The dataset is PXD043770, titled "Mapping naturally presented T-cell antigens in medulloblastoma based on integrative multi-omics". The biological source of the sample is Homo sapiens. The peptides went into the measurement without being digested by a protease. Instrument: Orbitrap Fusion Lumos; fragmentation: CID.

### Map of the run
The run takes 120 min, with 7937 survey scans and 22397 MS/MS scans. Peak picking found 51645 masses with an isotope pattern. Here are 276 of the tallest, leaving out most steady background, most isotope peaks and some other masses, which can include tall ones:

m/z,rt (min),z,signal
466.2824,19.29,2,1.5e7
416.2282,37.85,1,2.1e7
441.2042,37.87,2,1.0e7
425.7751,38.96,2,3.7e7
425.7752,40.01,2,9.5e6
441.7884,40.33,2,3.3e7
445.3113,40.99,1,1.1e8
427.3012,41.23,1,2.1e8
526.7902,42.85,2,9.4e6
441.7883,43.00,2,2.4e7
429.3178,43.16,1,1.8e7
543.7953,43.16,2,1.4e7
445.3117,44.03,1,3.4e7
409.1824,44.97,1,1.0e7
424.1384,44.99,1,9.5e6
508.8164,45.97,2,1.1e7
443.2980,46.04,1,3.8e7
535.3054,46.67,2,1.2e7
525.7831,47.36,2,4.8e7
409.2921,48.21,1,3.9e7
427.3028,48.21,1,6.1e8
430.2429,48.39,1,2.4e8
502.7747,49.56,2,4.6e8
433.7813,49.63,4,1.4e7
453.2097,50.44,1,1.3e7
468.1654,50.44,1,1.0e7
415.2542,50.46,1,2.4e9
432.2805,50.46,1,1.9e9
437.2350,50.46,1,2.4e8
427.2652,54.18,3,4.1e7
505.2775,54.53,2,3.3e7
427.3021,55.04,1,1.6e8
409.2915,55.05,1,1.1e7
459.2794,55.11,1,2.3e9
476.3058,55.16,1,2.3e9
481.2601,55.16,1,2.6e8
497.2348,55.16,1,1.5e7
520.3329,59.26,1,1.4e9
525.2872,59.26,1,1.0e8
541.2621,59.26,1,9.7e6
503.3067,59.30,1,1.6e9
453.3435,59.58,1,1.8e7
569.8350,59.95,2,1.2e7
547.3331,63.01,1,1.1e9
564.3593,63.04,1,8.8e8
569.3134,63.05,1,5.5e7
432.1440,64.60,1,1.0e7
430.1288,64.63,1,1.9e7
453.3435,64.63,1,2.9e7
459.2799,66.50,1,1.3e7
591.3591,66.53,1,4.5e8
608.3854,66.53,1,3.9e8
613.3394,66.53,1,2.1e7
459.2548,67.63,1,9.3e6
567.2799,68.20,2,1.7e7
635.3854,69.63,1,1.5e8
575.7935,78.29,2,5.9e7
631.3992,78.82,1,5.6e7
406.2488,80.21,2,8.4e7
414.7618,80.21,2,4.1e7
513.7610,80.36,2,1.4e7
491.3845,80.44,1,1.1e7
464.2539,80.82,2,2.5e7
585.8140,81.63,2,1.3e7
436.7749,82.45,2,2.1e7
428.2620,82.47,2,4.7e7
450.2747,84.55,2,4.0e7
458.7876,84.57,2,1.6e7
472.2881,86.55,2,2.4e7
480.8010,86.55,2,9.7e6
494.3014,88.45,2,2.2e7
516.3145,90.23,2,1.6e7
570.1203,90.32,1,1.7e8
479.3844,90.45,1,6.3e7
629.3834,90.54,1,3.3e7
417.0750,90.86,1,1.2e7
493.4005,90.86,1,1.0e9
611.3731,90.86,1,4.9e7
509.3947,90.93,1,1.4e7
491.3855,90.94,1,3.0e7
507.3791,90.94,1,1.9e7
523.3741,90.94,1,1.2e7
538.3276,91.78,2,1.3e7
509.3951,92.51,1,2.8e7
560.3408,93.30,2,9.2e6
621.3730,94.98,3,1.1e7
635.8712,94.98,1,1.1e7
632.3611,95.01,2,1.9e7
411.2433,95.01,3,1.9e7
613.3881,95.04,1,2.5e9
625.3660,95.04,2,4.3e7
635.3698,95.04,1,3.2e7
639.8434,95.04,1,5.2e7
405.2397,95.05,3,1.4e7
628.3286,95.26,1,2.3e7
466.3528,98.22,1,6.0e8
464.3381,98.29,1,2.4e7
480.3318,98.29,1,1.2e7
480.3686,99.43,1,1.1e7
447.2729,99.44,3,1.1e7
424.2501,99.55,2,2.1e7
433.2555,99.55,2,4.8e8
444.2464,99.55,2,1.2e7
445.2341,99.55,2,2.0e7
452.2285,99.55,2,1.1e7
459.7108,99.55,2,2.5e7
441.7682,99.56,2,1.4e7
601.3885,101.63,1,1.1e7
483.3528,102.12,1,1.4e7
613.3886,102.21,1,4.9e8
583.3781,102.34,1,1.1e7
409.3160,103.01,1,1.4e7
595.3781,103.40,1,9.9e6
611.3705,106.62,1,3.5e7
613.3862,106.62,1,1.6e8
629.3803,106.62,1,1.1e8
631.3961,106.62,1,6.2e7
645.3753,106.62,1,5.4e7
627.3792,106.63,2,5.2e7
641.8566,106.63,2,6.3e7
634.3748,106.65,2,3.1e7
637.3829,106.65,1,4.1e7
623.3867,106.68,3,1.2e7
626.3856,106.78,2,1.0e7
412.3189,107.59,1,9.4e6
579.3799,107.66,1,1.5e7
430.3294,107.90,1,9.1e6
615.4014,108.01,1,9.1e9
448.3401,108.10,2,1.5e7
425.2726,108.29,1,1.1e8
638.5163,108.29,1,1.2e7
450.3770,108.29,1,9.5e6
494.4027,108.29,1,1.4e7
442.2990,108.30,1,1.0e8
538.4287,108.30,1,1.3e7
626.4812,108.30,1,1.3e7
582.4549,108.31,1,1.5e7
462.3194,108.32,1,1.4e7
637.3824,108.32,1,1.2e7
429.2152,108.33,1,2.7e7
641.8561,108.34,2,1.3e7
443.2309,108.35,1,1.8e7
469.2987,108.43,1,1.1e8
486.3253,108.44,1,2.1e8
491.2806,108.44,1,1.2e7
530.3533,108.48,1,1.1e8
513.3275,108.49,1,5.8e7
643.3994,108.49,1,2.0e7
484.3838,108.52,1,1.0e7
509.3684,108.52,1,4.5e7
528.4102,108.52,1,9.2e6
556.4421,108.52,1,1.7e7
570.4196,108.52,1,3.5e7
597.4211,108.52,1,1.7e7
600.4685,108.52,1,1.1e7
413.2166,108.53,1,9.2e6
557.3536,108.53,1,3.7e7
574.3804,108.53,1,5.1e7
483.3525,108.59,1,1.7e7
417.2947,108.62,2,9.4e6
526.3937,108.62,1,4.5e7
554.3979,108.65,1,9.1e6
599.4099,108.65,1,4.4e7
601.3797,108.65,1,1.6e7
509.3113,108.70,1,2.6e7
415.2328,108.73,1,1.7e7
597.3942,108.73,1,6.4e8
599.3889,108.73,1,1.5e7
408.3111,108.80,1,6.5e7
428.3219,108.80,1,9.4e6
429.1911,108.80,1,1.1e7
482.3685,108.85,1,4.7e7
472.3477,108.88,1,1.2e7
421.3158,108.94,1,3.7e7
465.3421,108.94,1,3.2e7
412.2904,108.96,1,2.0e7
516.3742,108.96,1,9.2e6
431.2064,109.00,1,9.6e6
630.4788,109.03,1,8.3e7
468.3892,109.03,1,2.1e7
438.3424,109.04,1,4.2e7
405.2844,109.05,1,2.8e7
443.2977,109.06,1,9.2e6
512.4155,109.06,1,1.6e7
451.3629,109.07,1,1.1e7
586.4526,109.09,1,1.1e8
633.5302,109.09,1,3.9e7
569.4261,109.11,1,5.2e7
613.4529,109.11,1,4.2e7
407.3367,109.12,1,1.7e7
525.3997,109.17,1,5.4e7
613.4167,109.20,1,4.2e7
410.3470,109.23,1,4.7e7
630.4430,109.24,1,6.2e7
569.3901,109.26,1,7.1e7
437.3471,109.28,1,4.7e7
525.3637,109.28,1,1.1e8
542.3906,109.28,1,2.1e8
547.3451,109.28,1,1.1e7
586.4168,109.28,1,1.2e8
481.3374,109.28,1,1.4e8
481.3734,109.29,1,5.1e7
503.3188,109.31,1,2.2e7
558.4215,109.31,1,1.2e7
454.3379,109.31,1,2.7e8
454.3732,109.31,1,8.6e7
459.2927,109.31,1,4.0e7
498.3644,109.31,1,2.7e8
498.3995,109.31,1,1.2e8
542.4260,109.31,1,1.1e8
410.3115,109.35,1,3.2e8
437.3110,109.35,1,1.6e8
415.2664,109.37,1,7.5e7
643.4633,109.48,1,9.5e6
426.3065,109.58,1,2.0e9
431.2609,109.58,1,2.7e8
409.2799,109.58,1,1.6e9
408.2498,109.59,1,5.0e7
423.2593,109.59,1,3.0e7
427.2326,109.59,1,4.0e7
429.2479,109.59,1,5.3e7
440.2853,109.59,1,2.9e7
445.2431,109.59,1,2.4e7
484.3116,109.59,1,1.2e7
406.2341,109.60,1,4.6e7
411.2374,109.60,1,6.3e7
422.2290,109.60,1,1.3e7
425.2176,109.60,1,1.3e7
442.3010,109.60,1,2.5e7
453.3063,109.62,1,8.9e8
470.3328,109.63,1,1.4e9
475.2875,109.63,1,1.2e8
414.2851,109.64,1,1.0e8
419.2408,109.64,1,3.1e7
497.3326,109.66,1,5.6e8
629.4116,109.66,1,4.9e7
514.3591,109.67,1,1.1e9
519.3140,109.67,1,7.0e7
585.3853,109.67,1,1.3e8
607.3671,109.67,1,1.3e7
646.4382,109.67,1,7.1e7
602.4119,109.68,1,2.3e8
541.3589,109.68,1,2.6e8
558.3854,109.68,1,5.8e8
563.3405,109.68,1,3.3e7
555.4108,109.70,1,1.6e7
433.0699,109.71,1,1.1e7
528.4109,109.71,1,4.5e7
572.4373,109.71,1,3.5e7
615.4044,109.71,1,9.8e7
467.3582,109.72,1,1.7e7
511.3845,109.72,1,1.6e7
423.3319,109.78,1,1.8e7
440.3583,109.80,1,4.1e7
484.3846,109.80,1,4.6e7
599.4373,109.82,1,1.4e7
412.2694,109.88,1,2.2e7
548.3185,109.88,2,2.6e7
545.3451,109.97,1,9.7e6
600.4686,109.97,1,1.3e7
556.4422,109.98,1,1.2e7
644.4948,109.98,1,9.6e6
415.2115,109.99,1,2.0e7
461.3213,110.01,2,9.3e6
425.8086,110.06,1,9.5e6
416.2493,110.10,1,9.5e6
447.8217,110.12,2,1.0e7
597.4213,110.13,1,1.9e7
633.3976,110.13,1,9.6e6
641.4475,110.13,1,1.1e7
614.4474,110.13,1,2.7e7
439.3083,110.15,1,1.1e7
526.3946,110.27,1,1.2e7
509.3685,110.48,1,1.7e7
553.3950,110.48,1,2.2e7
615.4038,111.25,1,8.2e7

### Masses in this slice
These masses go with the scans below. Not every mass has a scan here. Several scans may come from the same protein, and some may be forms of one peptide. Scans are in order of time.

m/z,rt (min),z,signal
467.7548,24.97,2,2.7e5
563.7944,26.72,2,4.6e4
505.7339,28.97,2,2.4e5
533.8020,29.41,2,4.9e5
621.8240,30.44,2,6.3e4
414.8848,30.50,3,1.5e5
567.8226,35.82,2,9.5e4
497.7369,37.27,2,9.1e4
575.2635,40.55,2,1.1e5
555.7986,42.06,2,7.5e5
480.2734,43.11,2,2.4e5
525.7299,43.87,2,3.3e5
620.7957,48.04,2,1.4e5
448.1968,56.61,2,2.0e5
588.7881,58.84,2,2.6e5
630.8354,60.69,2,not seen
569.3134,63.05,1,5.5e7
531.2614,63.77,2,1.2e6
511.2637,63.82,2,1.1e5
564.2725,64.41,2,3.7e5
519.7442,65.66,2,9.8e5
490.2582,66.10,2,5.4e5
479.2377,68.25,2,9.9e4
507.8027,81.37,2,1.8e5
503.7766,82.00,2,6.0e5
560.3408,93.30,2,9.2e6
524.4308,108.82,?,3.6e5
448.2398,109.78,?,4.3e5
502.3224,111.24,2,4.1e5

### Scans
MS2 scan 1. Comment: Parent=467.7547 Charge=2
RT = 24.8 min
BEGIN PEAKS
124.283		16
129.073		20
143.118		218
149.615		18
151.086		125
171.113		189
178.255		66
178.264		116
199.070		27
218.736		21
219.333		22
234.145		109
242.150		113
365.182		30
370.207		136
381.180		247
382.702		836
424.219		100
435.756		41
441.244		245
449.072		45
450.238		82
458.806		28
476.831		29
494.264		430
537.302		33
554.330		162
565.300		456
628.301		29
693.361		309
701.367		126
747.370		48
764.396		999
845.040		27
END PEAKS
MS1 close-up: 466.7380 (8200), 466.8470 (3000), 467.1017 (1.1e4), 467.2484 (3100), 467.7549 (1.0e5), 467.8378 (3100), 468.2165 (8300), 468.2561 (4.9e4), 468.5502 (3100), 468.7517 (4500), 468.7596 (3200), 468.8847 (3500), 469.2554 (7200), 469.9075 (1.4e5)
Peak identities:
a2: 143.118
b2: 171.113
y2: 234.145
b3: 242.150
b4: 370.207
y3: 381.180
y7++: 382.702
b5-NH3: 424.219
parent-CH4SO++: 435.756
b5: 441.244
y4: 494.264
b6-NH3: 537.302
b6: 554.330
y5: 565.300
y6: 693.361
b7: 701.367
y7-NH3: 747.370
y7: 764.396
Candidate peptides:
1) AVAQAIM[+15.9949]SK, firm
Source protein: Glutathione hydrolase 5 proenzyme (GGT5, P36269)

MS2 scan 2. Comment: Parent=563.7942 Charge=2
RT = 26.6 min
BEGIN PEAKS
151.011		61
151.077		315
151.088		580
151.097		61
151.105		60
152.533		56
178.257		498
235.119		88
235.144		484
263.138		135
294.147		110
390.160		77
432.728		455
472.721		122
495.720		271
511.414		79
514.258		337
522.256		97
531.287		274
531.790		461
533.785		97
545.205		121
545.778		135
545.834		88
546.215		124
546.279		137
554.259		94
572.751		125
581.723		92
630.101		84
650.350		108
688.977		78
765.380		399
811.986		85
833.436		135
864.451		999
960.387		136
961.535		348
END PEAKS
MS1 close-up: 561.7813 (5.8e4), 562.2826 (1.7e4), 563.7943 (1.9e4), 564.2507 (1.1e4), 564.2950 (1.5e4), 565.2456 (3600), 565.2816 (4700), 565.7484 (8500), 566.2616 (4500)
Peak identities:
a2: 235.144
b2: 263.138
y2: 294.147
y7++: 432.728
y8++: 514.258
y4: 522.256
parent-CH4SO++: 531.790
y5: 650.350
y6: 765.380
b7: 833.436
y7: 864.451
b8: 961.535
Candidate peptides:
1) VYVDKVEKM[+15.9949], firm
Source protein: Angiomotin (AMOT, Q4VCS5)

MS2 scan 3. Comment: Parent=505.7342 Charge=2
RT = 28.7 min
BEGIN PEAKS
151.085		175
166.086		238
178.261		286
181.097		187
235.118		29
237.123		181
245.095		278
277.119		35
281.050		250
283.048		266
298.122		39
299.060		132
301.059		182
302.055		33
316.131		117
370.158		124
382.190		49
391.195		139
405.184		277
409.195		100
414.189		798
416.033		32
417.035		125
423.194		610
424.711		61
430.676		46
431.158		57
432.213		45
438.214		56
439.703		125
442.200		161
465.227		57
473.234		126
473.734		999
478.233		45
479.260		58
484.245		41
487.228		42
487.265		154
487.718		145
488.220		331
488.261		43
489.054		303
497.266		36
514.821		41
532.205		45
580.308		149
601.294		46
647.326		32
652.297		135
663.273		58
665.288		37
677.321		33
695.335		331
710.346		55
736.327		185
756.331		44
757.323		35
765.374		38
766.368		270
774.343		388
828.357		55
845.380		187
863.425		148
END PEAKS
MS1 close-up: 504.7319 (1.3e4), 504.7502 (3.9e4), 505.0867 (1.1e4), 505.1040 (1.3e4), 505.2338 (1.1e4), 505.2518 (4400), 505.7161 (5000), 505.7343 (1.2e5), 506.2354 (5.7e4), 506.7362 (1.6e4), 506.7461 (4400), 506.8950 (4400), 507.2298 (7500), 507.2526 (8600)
Peak identities:
y1: 166.086
b2-CH4SO: 181.097
y2: 237.123
b2: 245.095
b3-H2O: 298.122
b3: 316.131
b8-H2O++: 414.189
b8++: 423.194
b4: 431.158
y8++: 432.213
parent-CH4SO++: 473.734
y4: 479.260
b5: 532.205
y5: 580.308
y6-H2O: 677.321
y6: 695.335
b7-CH4SO: 710.346
b7-H2O: 756.331
b7-NH3: 757.323
y7: 766.368
b7: 774.343
b8-NH3: 828.357
b8: 845.380
y8: 863.425
Candidate peptides:
1) M[+15.9949]PADTNKAF, good
2) M[+15.9949]PADTKNAF, speculative
The order of two neighbouring residues is in doubt.
Source protein: ER membrane protein complex subunit 3 (EMC3, Q9P0I2)

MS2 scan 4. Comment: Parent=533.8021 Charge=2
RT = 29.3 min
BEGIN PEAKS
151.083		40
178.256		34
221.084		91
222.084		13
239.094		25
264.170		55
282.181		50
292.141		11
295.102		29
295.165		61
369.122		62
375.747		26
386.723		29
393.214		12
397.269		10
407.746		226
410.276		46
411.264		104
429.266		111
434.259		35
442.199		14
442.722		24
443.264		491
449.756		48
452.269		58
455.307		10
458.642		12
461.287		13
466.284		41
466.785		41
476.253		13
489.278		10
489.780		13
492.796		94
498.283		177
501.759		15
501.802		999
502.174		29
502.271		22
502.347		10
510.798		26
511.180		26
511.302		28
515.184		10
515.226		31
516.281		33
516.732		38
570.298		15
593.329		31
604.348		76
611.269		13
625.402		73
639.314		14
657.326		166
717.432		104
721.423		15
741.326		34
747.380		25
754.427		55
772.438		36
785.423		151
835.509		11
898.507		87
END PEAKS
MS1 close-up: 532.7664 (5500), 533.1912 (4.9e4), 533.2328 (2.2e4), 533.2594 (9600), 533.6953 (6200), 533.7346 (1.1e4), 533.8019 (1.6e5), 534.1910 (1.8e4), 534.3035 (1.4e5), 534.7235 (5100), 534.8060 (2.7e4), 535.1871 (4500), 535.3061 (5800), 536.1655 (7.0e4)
Peak identities:
b3-H2O: 264.170
b3: 282.181
y2: 295.165
b7++: 386.723
y6++: 393.214
b4: 410.276
b8-H2O++: 434.259
y3: 442.199
b8++: 443.264
y7++: 449.756
y8-CH4SO++: 466.284
y8-CH4SO++ iso1: 466.785
internal-SKM[+15.9949]I: 476.253
y8-H2O++: 489.278
y8++: 498.283
parent-CH4SO++: 501.802
y4: 570.298
y5-CH4SO: 593.329
b6: 625.402
y5-H2O: 639.314
y5: 657.326
y6-CH4SO: 721.423
b7-H2O: 754.427
b7: 772.438
y6: 785.423
y7: 898.507
Candidate peptides:
1) APLKSKM[+15.9949]IY, firm
Source protein: Destrin (DSTN, P60981) (or a close relative)

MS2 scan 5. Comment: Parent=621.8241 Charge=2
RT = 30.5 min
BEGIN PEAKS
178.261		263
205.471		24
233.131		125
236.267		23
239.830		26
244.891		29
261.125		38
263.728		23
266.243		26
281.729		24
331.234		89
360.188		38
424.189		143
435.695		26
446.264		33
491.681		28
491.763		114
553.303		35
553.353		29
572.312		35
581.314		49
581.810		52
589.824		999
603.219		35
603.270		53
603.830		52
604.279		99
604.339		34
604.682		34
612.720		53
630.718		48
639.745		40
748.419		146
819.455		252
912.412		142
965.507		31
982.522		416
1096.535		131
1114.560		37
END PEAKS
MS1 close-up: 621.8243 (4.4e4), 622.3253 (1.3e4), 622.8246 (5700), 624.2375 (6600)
Peak identities:
a2: 233.131
b2: 261.125
y3: 331.234
b3: 424.189
y4: 446.264
y9++: 491.763
parent-CH4SO++: 589.824
y7: 748.419
y8: 819.455
b8: 912.412
y9: 982.522
b10: 1096.535
Candidate peptides:
1) M[+15.9949]IYASSKDAIK, firm
Source protein: Destrin (DSTN, P60981) (or a close relative)

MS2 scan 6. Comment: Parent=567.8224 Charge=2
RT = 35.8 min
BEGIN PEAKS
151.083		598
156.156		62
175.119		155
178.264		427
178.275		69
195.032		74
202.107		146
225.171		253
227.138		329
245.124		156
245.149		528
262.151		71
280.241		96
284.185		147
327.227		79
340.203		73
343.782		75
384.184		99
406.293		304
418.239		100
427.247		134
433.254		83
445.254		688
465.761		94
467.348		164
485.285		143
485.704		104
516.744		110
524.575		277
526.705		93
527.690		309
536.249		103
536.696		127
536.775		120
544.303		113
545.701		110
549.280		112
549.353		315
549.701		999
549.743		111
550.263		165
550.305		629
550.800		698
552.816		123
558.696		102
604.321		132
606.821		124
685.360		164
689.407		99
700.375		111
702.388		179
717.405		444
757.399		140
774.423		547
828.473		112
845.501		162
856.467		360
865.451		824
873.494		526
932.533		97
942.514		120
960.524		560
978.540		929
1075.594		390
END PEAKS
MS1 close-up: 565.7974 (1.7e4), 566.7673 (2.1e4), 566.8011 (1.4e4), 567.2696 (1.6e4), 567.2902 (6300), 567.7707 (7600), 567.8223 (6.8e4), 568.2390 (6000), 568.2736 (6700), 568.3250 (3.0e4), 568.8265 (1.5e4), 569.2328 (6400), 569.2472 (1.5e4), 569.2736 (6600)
Peak identities:
y1: 175.119
y2-NH3: 245.124
y2: 262.151
y4: 418.239
b3: 433.254
b5: 604.321
y7-NH3: 685.360
a6: 689.407
b6-NH3: 700.375
y7: 702.388
b6: 717.405
b7-NH3: 757.399
b7: 774.423
a8: 845.501
b8-NH3: 856.467
y8: 865.451
b8: 873.494
a9: 932.533
b9-H2O: 942.514
b9: 960.524
y9: 978.540
Candidate peptides:
1) RIYNGIGVSR, firm
Source protein: Discoidin, CUB and LCCL domain-containing protein 2 (DCBLD2, Q96PD2)

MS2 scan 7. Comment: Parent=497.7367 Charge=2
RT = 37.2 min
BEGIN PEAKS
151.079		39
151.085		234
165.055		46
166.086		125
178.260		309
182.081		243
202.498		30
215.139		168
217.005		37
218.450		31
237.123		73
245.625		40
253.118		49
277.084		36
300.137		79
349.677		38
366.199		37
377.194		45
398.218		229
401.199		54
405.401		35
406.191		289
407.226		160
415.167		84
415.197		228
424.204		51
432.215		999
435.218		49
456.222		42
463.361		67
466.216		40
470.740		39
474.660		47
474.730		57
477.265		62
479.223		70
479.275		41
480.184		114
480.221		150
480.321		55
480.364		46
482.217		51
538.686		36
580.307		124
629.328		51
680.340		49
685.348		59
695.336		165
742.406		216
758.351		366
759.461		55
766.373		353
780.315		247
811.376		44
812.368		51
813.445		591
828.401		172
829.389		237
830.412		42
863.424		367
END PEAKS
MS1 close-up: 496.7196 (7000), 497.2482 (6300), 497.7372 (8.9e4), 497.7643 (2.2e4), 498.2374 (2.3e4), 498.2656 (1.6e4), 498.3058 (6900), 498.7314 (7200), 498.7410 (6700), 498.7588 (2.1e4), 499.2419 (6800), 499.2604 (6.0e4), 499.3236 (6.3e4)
Compared with scan 3, this peptide measures about 16.00 Da lighter. The peaks in common include scan 3's y1, y2, y5, y6, y7, y8 and y8++. Moved by the same mass, divided by the ion's charge: scan 3's b3 to 300.137, b4 to 415.167, b7 to 758.351, b8 to 829.389, b8++ to 415.197.
Peak identities:
y1: 166.086
y2: 237.123
b3: 300.137
b8-H2O++: 406.191
b4: 415.167
b8++: 415.197
y8++: 432.215
y5: 580.307
y6: 695.336
b7: 758.351
y7: 766.373
b8-H2O: 811.376
b8-NH3: 812.368
b8: 829.389
y8: 863.424
Candidate peptides:
1) MPADTNKAF, firm
Source protein: ER membrane protein complex subunit 3 (EMC3, Q9P0I2)

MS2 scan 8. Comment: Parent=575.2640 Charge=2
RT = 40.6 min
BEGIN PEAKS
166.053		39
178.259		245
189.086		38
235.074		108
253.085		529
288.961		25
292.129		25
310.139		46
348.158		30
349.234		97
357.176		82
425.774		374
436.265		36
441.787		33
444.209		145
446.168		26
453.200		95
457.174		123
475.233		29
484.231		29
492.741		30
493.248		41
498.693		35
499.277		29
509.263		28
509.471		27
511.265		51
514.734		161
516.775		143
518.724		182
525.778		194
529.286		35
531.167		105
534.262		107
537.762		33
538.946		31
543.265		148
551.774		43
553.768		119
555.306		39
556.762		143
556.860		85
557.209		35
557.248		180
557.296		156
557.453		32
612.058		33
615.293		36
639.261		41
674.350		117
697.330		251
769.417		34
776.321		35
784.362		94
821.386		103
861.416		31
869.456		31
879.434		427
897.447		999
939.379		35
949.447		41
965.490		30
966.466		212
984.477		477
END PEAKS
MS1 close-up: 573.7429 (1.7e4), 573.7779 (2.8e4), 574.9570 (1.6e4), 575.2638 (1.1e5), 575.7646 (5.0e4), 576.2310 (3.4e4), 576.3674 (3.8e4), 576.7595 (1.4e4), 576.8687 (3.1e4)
Peak identities:
y1: 166.053
y2-CH4SO: 189.086
y2-H2O: 235.074
y2: 253.085
y3-H2O: 348.158
y4: 453.200
b9++: 492.741
b4: 511.265
y9++: 518.724
parent-CH4SO++: 543.265
y6: 639.261
b6: 697.330
y7: 776.321
b7: 784.362
b8-H2O: 879.434
b8: 897.447
y8: 939.379
b9-H2O: 966.466
b9: 984.477
Candidate peptides:
1) LPYHGESISM[+15.9949], firm
Source protein: Glia-derived nexin (SERPINE2, P07093)

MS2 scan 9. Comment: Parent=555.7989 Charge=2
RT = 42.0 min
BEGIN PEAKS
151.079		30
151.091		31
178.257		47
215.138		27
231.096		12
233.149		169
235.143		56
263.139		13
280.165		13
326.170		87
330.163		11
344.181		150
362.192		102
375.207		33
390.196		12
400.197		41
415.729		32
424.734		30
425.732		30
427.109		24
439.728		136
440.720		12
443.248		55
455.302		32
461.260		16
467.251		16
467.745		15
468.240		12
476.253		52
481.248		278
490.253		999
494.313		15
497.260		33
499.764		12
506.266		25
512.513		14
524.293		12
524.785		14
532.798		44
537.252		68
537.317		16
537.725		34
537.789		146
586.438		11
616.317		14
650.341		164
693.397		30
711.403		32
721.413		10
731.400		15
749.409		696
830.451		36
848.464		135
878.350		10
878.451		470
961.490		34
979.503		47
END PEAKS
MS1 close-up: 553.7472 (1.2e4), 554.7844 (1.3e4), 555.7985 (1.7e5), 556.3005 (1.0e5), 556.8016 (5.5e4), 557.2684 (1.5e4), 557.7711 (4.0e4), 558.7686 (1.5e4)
Peak identities:
y2-H2O: 215.138
internal-ET: 231.096
y2: 233.149
a2: 235.143
b2: 263.139
internal-VET: 330.163
y3-H2O: 344.181
y3: 362.192
b6++: 375.207
b3: 400.197
y7-H2O++: 415.729
y7++: 424.734
b7++: 439.728
y4-H2O: 443.248
y4: 461.260
b8-H2O++: 481.248
b8++: 490.253
y8-H2O++: 497.260
y8++: 506.266
b4: 537.252
b5: 650.341
y6-H2O: 693.397
y6: 711.403
a6: 721.413
b6-H2O: 731.400
b6: 749.409
y7-H2O: 830.451
y7: 848.464
b7: 878.451
b8-H2O: 961.490
b8: 979.503
Candidate peptides:
1) VYHHLVETL, firm
Source protein: Glutathione hydrolase 5 proenzyme (GGT5, P36269)

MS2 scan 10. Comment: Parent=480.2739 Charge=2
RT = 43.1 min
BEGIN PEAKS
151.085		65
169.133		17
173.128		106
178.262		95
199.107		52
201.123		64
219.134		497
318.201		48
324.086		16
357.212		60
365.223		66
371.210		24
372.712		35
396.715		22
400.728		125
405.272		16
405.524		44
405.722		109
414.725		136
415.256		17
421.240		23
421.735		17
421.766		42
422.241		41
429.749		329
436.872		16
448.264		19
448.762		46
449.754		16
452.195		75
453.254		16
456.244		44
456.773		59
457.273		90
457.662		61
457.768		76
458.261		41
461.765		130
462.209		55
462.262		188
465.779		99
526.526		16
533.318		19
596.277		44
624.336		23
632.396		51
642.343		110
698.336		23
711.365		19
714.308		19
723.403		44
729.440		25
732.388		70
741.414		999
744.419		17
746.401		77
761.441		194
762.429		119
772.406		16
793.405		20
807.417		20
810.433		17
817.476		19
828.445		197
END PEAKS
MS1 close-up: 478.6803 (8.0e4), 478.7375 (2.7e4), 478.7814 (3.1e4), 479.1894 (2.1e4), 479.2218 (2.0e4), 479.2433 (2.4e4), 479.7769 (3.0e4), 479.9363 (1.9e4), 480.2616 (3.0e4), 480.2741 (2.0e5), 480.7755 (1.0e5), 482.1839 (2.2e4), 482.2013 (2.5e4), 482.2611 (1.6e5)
Peak identities:
b2: 199.107
y2-H2O: 201.123
y2: 219.134
y3: 318.201
b7++: 371.210
y7-NH3++: 372.712
b8-H2O++: 405.722
b8++: 414.725
y8-NH3++: 421.240
y8++: 429.749
b4: 456.244
b6-H2O: 624.336
y6: 632.396
b6: 642.343
b7-H2O: 723.403
b7: 741.414
y7-NH3: 744.419
y7: 761.441
b8-H2O: 810.433
b8: 828.445
Candidate peptides:
1) TPEKSVVSL, firm
Source protein: H(+)/Cl(-) exchange transporter 7 (CLCN7, P51798)

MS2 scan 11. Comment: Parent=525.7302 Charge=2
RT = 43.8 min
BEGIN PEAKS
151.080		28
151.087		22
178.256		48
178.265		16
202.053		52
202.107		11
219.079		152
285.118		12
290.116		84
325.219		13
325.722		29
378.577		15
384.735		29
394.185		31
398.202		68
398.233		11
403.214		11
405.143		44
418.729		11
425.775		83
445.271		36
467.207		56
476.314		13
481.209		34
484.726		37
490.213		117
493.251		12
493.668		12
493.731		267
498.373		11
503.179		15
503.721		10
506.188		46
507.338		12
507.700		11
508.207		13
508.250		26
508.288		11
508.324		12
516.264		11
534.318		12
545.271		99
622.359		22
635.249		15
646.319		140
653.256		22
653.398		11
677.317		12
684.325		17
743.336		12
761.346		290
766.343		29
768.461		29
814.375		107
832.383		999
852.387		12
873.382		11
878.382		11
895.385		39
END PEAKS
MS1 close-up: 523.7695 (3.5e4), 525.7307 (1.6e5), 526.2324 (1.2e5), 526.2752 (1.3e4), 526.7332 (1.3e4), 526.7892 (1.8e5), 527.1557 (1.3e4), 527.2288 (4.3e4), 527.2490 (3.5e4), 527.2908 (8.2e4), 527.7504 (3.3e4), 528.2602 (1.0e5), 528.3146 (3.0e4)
Peak identities:
b2: 219.079
y2: 285.118
b3: 290.116
y3: 398.202
b4: 405.143
y8-H2O++: 481.209
y8++: 490.213
parent-CH4SO++: 493.731
b5: 506.188
y4: 545.271
b6-H2O: 635.249
y5: 646.319
b6: 653.256
y6-H2O: 743.336
y6: 761.346
b7: 766.343
y7-H2O: 814.375
y7: 832.383
b8: 895.385
Candidate peptides:
1) AM[+15.9949]ADTFLEH, firm
Source protein: Pyruvate kinase PKM (PKM, P14618) (or a close relative)

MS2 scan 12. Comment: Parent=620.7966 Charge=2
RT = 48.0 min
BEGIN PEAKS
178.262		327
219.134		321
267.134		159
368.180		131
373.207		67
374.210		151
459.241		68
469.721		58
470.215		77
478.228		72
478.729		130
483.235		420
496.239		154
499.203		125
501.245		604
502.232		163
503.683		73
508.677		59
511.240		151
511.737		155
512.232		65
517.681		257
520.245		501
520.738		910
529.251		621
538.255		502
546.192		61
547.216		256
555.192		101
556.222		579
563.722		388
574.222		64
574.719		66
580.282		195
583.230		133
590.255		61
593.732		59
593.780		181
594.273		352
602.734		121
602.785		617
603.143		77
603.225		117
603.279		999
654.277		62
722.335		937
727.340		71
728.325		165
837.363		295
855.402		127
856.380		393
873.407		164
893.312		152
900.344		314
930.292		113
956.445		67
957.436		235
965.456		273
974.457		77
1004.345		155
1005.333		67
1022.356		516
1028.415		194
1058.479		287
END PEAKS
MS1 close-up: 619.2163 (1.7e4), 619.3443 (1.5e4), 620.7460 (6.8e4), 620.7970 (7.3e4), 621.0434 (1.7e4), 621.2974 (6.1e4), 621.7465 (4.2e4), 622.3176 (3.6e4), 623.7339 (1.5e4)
Peak identities:
y2: 267.134
y3: 368.180
y4-H2O: 478.228
b8-H2O++: 478.729
y8++: 483.235
y4: 496.239
b4-H2O: 501.245
b4-NH3: 502.232
b9-H2O++: 529.251
b9++: 538.255
y6: 722.335
b6-H2O: 727.340
b6-NH3: 728.325
y7: 837.363
b7-H2O: 855.402
b7-NH3: 856.380
b7: 873.407
b8-H2O: 956.445
b8-NH3: 957.436
y8: 965.456
b8: 974.457
b9-NH3: 1058.479
Candidate peptides:
1) QFKDPEQTTF, firm
Source protein: ATPase GET3 (GET3, O43681)

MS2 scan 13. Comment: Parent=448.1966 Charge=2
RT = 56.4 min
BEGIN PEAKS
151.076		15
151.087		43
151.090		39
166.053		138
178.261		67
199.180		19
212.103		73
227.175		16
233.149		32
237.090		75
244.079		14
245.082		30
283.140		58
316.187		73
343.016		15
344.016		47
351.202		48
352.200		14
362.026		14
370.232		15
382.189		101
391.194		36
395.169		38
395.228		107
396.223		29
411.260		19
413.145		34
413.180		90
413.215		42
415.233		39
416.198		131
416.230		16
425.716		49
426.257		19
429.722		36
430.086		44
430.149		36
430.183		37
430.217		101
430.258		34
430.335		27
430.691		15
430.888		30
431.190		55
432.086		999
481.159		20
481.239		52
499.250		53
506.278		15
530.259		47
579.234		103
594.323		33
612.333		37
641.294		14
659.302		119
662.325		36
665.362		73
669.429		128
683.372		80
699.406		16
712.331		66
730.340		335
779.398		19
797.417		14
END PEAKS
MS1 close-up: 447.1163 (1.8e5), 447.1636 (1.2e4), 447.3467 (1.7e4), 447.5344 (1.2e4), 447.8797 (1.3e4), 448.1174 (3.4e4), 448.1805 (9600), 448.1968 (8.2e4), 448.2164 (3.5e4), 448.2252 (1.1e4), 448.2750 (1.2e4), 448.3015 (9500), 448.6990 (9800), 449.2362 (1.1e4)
Peak identities:
y1: 166.053
y2: 237.090
b4: 415.233
parent-CH4SO++: 416.198
y4: 481.159
b5: 530.259
b6-H2O: 641.294
b6: 659.302
b7-H2O: 712.331
b7: 730.340
Candidate peptides:
1) FPGIDEAM[+15.9949], firm
Source protein: ATPase GET3 (GET3, O43681)

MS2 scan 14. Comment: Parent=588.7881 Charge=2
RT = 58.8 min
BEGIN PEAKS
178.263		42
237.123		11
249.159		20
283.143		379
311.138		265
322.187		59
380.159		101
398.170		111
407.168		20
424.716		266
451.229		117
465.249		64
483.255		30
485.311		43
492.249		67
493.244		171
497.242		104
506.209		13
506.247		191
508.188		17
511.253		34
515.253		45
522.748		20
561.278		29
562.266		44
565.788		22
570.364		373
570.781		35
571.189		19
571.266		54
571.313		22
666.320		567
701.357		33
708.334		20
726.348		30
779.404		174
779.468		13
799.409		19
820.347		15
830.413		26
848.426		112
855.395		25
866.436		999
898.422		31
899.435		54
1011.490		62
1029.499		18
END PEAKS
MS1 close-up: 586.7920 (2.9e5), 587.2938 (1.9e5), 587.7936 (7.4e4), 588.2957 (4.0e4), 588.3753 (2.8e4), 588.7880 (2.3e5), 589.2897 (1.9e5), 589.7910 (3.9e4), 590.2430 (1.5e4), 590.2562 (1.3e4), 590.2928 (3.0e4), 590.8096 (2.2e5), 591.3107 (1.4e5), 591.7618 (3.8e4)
Peak identities:
a2: 283.143
b2: 311.138
y2: 322.187
b3-H2O: 380.159
b3: 398.170
y7-H2O++: 424.716
y3: 451.229
b4-H2O: 493.244
b8-H2O++: 497.242
b8++: 506.247
b4: 511.253
y8++: 515.253
y4-H2O: 561.278
y4-NH3: 562.266
y5: 666.320
b6-H2O: 708.334
b6: 726.348
y6: 779.404
y7-H2O: 848.426
b7: 855.395
y7: 866.436
b8: 1011.490
y8: 1029.499
Candidate peptides:
1) FYSISQERF, firm
Source protein: Cytochrome c oxidase assembly factor 3 homolog, mitochondrial (COA3, Q9Y2R0)

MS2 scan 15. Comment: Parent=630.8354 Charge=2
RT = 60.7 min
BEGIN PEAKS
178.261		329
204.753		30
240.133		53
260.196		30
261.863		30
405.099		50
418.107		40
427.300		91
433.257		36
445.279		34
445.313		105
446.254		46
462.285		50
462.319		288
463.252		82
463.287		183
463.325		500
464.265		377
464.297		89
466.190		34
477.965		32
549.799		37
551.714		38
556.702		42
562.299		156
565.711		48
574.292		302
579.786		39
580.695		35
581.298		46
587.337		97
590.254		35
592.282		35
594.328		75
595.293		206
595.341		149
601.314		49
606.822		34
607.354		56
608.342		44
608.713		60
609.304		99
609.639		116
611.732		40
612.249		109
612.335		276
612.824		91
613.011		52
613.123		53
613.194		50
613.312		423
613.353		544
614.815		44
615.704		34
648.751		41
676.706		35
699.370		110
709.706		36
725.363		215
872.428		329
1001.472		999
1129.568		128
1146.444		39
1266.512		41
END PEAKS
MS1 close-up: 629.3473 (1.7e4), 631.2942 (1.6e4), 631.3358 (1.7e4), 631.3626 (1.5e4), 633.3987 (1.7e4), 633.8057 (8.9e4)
Peak identities:
y2: 260.196
b3: 433.257
b4: 562.299
y5: 699.370
b5: 725.363
b6: 872.428
b7: 1001.472
b8: 1129.568
Candidate peptides:
1) RYLEYFEKI, firm
Source protein: Tetratricopeptide repeat protein 13 (TTC13, Q8NBP0)

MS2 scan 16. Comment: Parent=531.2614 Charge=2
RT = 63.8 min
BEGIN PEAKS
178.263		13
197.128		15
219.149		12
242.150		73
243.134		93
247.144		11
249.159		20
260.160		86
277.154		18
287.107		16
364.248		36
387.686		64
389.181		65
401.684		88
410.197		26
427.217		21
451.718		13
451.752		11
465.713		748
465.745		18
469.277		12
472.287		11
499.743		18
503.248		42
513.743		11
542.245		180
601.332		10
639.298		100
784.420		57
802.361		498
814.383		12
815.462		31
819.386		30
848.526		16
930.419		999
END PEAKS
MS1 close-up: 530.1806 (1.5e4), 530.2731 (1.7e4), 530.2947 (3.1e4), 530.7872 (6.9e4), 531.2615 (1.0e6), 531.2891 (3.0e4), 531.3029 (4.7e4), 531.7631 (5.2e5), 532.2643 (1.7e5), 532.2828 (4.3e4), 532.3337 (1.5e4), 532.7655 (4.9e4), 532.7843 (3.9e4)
Peak identities:
y2-H2O: 242.150
y2-NH3: 243.134
y2: 260.160
internal-PYQ: 389.181
b4: 427.217
y4-NH3: 503.248
b5: 542.245
b6: 639.298
b7: 802.361
b8: 930.419
Candidate peptides:
1) LPSEDPYQL, firm
Source protein: Cyclic AMP-responsive element-binding protein 3 (CREB3, O43889)

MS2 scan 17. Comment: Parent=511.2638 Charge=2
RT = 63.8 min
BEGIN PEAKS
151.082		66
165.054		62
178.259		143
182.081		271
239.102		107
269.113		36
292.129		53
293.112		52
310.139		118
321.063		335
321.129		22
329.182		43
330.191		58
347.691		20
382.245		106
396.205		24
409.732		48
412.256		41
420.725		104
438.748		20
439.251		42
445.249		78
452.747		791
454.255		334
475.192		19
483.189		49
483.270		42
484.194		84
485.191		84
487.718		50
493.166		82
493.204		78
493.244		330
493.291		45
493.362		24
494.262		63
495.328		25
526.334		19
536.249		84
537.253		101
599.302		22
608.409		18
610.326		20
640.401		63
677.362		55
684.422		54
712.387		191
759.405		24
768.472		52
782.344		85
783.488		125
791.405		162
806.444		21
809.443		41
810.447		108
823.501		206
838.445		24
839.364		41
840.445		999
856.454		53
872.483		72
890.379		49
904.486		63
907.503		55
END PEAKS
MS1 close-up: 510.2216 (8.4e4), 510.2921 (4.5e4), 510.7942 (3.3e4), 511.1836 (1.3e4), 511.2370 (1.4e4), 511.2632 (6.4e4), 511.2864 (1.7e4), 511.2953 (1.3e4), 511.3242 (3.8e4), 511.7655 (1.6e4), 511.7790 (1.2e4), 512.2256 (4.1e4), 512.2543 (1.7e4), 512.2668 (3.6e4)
Peak identities:
y1: 182.081
y2-H2O: 292.129
y2-NH3: 293.112
y2: 310.139
internal-SIQ: 329.182
b5-H2O: 494.262
b6: 599.302
b7: 712.387
b8: 840.445
Candidate peptides:
1) IPDSVSIQY, fair
Source protein: RNA-binding protein 12B (RBM12B, Q8IXT5), if the peptide is right

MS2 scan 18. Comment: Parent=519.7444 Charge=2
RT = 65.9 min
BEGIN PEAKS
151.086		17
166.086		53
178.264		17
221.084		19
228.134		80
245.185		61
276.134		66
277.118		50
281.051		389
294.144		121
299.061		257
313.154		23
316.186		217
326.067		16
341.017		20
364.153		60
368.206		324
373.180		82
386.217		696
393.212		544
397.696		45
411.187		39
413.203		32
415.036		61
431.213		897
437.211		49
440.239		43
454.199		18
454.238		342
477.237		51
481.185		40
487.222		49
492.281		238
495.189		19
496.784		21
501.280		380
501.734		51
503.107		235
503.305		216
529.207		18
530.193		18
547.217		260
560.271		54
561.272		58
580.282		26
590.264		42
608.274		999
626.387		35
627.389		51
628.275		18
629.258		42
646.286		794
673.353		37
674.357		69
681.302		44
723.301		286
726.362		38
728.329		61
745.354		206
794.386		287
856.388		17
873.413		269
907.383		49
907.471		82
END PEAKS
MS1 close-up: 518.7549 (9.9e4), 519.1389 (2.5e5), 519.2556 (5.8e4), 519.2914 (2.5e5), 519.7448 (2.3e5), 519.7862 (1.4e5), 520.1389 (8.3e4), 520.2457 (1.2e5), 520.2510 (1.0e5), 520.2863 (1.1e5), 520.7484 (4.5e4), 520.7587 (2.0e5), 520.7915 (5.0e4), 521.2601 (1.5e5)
Peak identities:
y3: 316.186
y4-H2O: 413.203
y4: 431.213
b4: 495.189
a5: 580.282
b5-H2O: 590.264
b5: 608.274
b6: 723.301
b8: 907.383
Candidate peptides:
1) FAM[+15.9949]EIDPSL, firm
Source protein: ATPase GET3 (GET3, O43681)
Likely co-fragmented peptide: NAM[+15.9949]DVVVQF (2+), giving y1 166.086, y2 294.144, y3 393.212, y4 492.281, b5 547.217, b6 646.286, b7 745.354, b8 873.413

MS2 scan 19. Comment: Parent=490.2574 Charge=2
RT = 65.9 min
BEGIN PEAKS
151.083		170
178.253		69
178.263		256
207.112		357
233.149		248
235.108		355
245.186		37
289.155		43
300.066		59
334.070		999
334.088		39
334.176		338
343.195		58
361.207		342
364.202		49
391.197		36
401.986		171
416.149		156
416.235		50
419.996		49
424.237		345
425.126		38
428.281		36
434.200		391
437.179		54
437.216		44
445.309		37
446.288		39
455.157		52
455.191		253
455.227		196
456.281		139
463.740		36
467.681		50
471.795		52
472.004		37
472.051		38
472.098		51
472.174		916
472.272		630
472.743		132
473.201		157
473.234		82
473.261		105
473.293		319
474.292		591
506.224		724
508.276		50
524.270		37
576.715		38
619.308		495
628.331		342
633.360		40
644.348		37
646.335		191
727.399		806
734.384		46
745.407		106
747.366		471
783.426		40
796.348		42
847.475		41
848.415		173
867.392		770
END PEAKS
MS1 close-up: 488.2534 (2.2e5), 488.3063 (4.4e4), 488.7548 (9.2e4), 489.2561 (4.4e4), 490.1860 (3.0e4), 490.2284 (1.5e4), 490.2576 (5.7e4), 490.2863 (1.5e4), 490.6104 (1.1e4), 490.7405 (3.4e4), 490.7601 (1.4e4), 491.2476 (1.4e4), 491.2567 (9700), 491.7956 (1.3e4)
Peak identities:
a2: 207.112
y2: 233.149
b2: 235.108
b3: 334.176
y3-H2O: 343.195
y3: 361.207
b4: 391.197
y4-H2O: 456.281
y4: 474.292
b5: 506.224
b6: 619.308
y6-H2O: 628.331
y6: 646.335
y7-H2O: 727.399
y7: 745.407
b7: 747.366
b8: 848.415
Candidate peptides:
1) AYVGDLQTL, firm
Source protein: Ankyrin repeat and SOCS box protein 1 (ASB1, Q9Y576)

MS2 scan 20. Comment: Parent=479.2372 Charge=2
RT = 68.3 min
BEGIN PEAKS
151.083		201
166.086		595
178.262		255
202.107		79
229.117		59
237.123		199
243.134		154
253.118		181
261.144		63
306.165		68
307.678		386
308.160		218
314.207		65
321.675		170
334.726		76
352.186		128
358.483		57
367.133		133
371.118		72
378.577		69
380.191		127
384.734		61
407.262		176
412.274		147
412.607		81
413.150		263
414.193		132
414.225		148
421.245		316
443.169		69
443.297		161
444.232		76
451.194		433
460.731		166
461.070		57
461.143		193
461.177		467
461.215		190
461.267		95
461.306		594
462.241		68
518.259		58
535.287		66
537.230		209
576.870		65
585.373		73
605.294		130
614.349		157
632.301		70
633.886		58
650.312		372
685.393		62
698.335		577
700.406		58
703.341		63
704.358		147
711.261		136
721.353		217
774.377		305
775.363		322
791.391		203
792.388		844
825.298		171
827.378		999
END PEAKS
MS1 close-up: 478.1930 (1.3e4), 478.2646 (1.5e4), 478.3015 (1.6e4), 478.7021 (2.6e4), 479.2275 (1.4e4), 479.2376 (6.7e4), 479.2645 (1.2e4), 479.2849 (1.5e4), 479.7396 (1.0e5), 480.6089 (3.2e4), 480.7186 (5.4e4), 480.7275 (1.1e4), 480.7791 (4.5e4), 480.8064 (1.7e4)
Peak identities:
y1: 166.086
y2: 237.123
y3: 308.160
y4: 421.245
y5-NH3: 518.259
y5: 535.287
b5: 537.230
b6-H2O: 632.301
b6: 650.312
b7-H2O: 703.341
b7: 721.353
b8-H2O: 774.377
b8-NH3: 775.363
b8: 792.388
Candidate peptides:
1) SYTANLAAF, firm
Source protein: Glutamate receptor 1 (GRIA1, P42261) (or a close relative)
Likely co-fragmented peptide: LYGPSSVSF (2+), giving y2 253.118, y3 352.186, b6 605.294, b7 704.358, b8 791.391

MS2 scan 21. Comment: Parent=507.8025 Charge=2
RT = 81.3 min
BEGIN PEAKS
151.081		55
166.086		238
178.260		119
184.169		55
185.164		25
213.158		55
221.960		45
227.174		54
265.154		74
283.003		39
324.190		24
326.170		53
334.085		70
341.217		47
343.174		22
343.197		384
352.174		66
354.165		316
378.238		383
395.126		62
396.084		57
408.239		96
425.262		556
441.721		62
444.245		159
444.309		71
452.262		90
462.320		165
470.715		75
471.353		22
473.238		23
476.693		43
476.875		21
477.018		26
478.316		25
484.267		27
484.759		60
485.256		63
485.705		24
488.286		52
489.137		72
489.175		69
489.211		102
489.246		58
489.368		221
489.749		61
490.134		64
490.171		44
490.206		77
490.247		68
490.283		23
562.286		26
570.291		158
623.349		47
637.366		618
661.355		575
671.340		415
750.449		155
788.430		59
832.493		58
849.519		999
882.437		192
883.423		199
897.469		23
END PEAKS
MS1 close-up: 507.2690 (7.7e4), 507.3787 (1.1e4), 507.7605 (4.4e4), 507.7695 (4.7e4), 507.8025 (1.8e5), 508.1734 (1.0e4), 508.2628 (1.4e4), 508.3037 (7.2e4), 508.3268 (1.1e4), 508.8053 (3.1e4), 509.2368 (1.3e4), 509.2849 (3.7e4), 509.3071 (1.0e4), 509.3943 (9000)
Peak identities:
y1: 166.086
b2: 227.174
y2: 265.154
internal-QLV: 341.217
y3: 378.238
y4-H2O: 488.286
internal-PNAQLV: 623.349
b6: 637.366
b7: 750.449
y7: 788.430
b8-NH3: 832.493
b8: 849.519
Candidate peptides:
1) ILPNAQLVF, firm
Source protein: F-BAR domain only protein 2 (FCHO2, Q0JRZ9)

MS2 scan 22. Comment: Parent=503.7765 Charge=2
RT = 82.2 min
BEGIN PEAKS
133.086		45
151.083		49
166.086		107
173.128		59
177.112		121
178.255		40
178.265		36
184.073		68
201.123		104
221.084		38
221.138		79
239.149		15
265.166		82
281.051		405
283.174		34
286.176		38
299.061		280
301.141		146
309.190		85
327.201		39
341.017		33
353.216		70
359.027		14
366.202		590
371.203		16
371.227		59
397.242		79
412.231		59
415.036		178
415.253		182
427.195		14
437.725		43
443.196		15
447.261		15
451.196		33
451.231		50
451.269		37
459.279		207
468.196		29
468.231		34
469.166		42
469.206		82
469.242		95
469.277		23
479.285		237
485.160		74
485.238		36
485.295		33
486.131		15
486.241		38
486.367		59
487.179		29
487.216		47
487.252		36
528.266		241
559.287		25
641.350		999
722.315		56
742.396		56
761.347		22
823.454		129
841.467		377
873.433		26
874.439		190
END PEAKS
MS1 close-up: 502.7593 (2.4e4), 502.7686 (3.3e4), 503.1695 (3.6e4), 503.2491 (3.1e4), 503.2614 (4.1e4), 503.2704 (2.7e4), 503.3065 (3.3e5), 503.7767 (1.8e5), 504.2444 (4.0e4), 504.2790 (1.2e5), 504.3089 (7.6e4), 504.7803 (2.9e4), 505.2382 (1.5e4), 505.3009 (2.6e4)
Peak identities:
y1: 166.086
internal-TV-CO: 173.128
internal-TV: 201.123
y3: 366.202
y4: 479.285
b5: 528.266
b6: 641.350
b7: 742.396
b8-H2O: 823.454
b8: 841.467
Candidate peptides:
1) LADEVITVF, firm
Source protein: Endophilin-B1 (SH3GLB1, Q9Y371)

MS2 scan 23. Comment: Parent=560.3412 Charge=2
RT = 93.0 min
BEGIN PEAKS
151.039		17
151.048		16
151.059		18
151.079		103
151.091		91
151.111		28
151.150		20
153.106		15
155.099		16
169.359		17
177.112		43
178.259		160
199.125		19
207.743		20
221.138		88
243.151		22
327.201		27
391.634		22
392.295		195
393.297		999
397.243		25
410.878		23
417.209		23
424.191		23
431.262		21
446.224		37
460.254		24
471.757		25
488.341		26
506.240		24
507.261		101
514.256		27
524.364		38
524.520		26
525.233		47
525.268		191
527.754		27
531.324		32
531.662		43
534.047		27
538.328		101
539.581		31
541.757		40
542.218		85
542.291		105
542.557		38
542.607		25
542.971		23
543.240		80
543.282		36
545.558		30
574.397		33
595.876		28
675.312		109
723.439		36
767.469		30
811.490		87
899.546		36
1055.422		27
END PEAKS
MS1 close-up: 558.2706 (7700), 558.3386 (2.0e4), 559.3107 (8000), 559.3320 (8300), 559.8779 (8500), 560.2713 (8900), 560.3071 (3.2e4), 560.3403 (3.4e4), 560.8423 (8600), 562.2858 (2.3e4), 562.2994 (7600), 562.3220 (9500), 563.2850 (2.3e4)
Peak identities: none made
Candidate peptides: no confident match

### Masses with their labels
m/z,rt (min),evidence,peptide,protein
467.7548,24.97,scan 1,AVAQAIM[+15.9949]SK,GGT5
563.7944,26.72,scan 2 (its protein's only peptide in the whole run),VYVDKVEKM[+15.9949],AMOT (rests on one peptide)
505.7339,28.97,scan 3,M[+15.9949]PADTNKAF,EMC3
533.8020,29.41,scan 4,APLKSKM[+15.9949]IY,DSTN (or a close relative)
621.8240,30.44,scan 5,M[+15.9949]IYASSKDAIK,DSTN (or a close relative)
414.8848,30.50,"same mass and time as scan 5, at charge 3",M[+15.9949]IYASSKDAIK,DSTN (or a close relative)
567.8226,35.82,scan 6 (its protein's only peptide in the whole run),RIYNGIGVSR,DCBLD2 (rests on one peptide)
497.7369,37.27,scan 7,MPADTNKAF,EMC3
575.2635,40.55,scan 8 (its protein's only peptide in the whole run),LPYHGESISM[+15.9949],SERPINE2 (rests on one peptide)
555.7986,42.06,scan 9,VYHHLVETL,GGT5
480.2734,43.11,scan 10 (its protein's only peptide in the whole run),TPEKSVVSL,CLCN7 (rests on one peptide)
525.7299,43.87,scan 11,AM[+15.9949]ADTFLEH,PKM (or a close relative)
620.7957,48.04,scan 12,QFKDPEQTTF,GET3
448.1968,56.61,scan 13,FPGIDEAM[+15.9949],GET3
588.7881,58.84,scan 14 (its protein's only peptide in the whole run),FYSISQERF,COA3 (rests on one peptide)
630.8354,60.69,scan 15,RYLEYFEKI,TTC13
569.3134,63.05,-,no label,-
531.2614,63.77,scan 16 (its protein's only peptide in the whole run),LPSEDPYQL,CREB3 (rests on one peptide)
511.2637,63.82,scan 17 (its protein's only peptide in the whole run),IPDSVSIQY (uncertain),"RBM12B, if the peptide is right (rests on one peptide)"
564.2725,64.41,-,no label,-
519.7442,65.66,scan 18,FAM[+15.9949]EIDPSL,GET3
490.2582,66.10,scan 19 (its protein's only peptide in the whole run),AYVGDLQTL,ASB1 (rests on one peptide)
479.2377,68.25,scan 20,SYTANLAAF,GRIA1 (or a close relative)
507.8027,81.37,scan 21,ILPNAQLVF,FCHO2
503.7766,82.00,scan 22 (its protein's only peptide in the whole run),LADEVITVF,SH3GLB1 (rests on one peptide)
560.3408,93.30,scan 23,"likely an ethoxylated polymer, in a series with steps of C2H4O",-
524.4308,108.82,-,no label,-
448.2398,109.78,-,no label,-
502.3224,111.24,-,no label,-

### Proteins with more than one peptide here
- Scans 1 and 9: 2 peptides of Glutathione hydrolase 5 proenzyme (GGT5, P36269). These scans cover residues 318-326 and 498-506 of its 586 residues.
- Scans 4 and 5: 2 peptides of Destrin (DSTN, P60981). These scans cover residues 109-125 of its 165 residues. Each could also come from a close relative.
- Scans 12, 13 and 18: 3 peptides of ATPase GET3 (GET3, O43681). These scans cover residues 101-109, 139-146 and 235-244 of its 348 residues.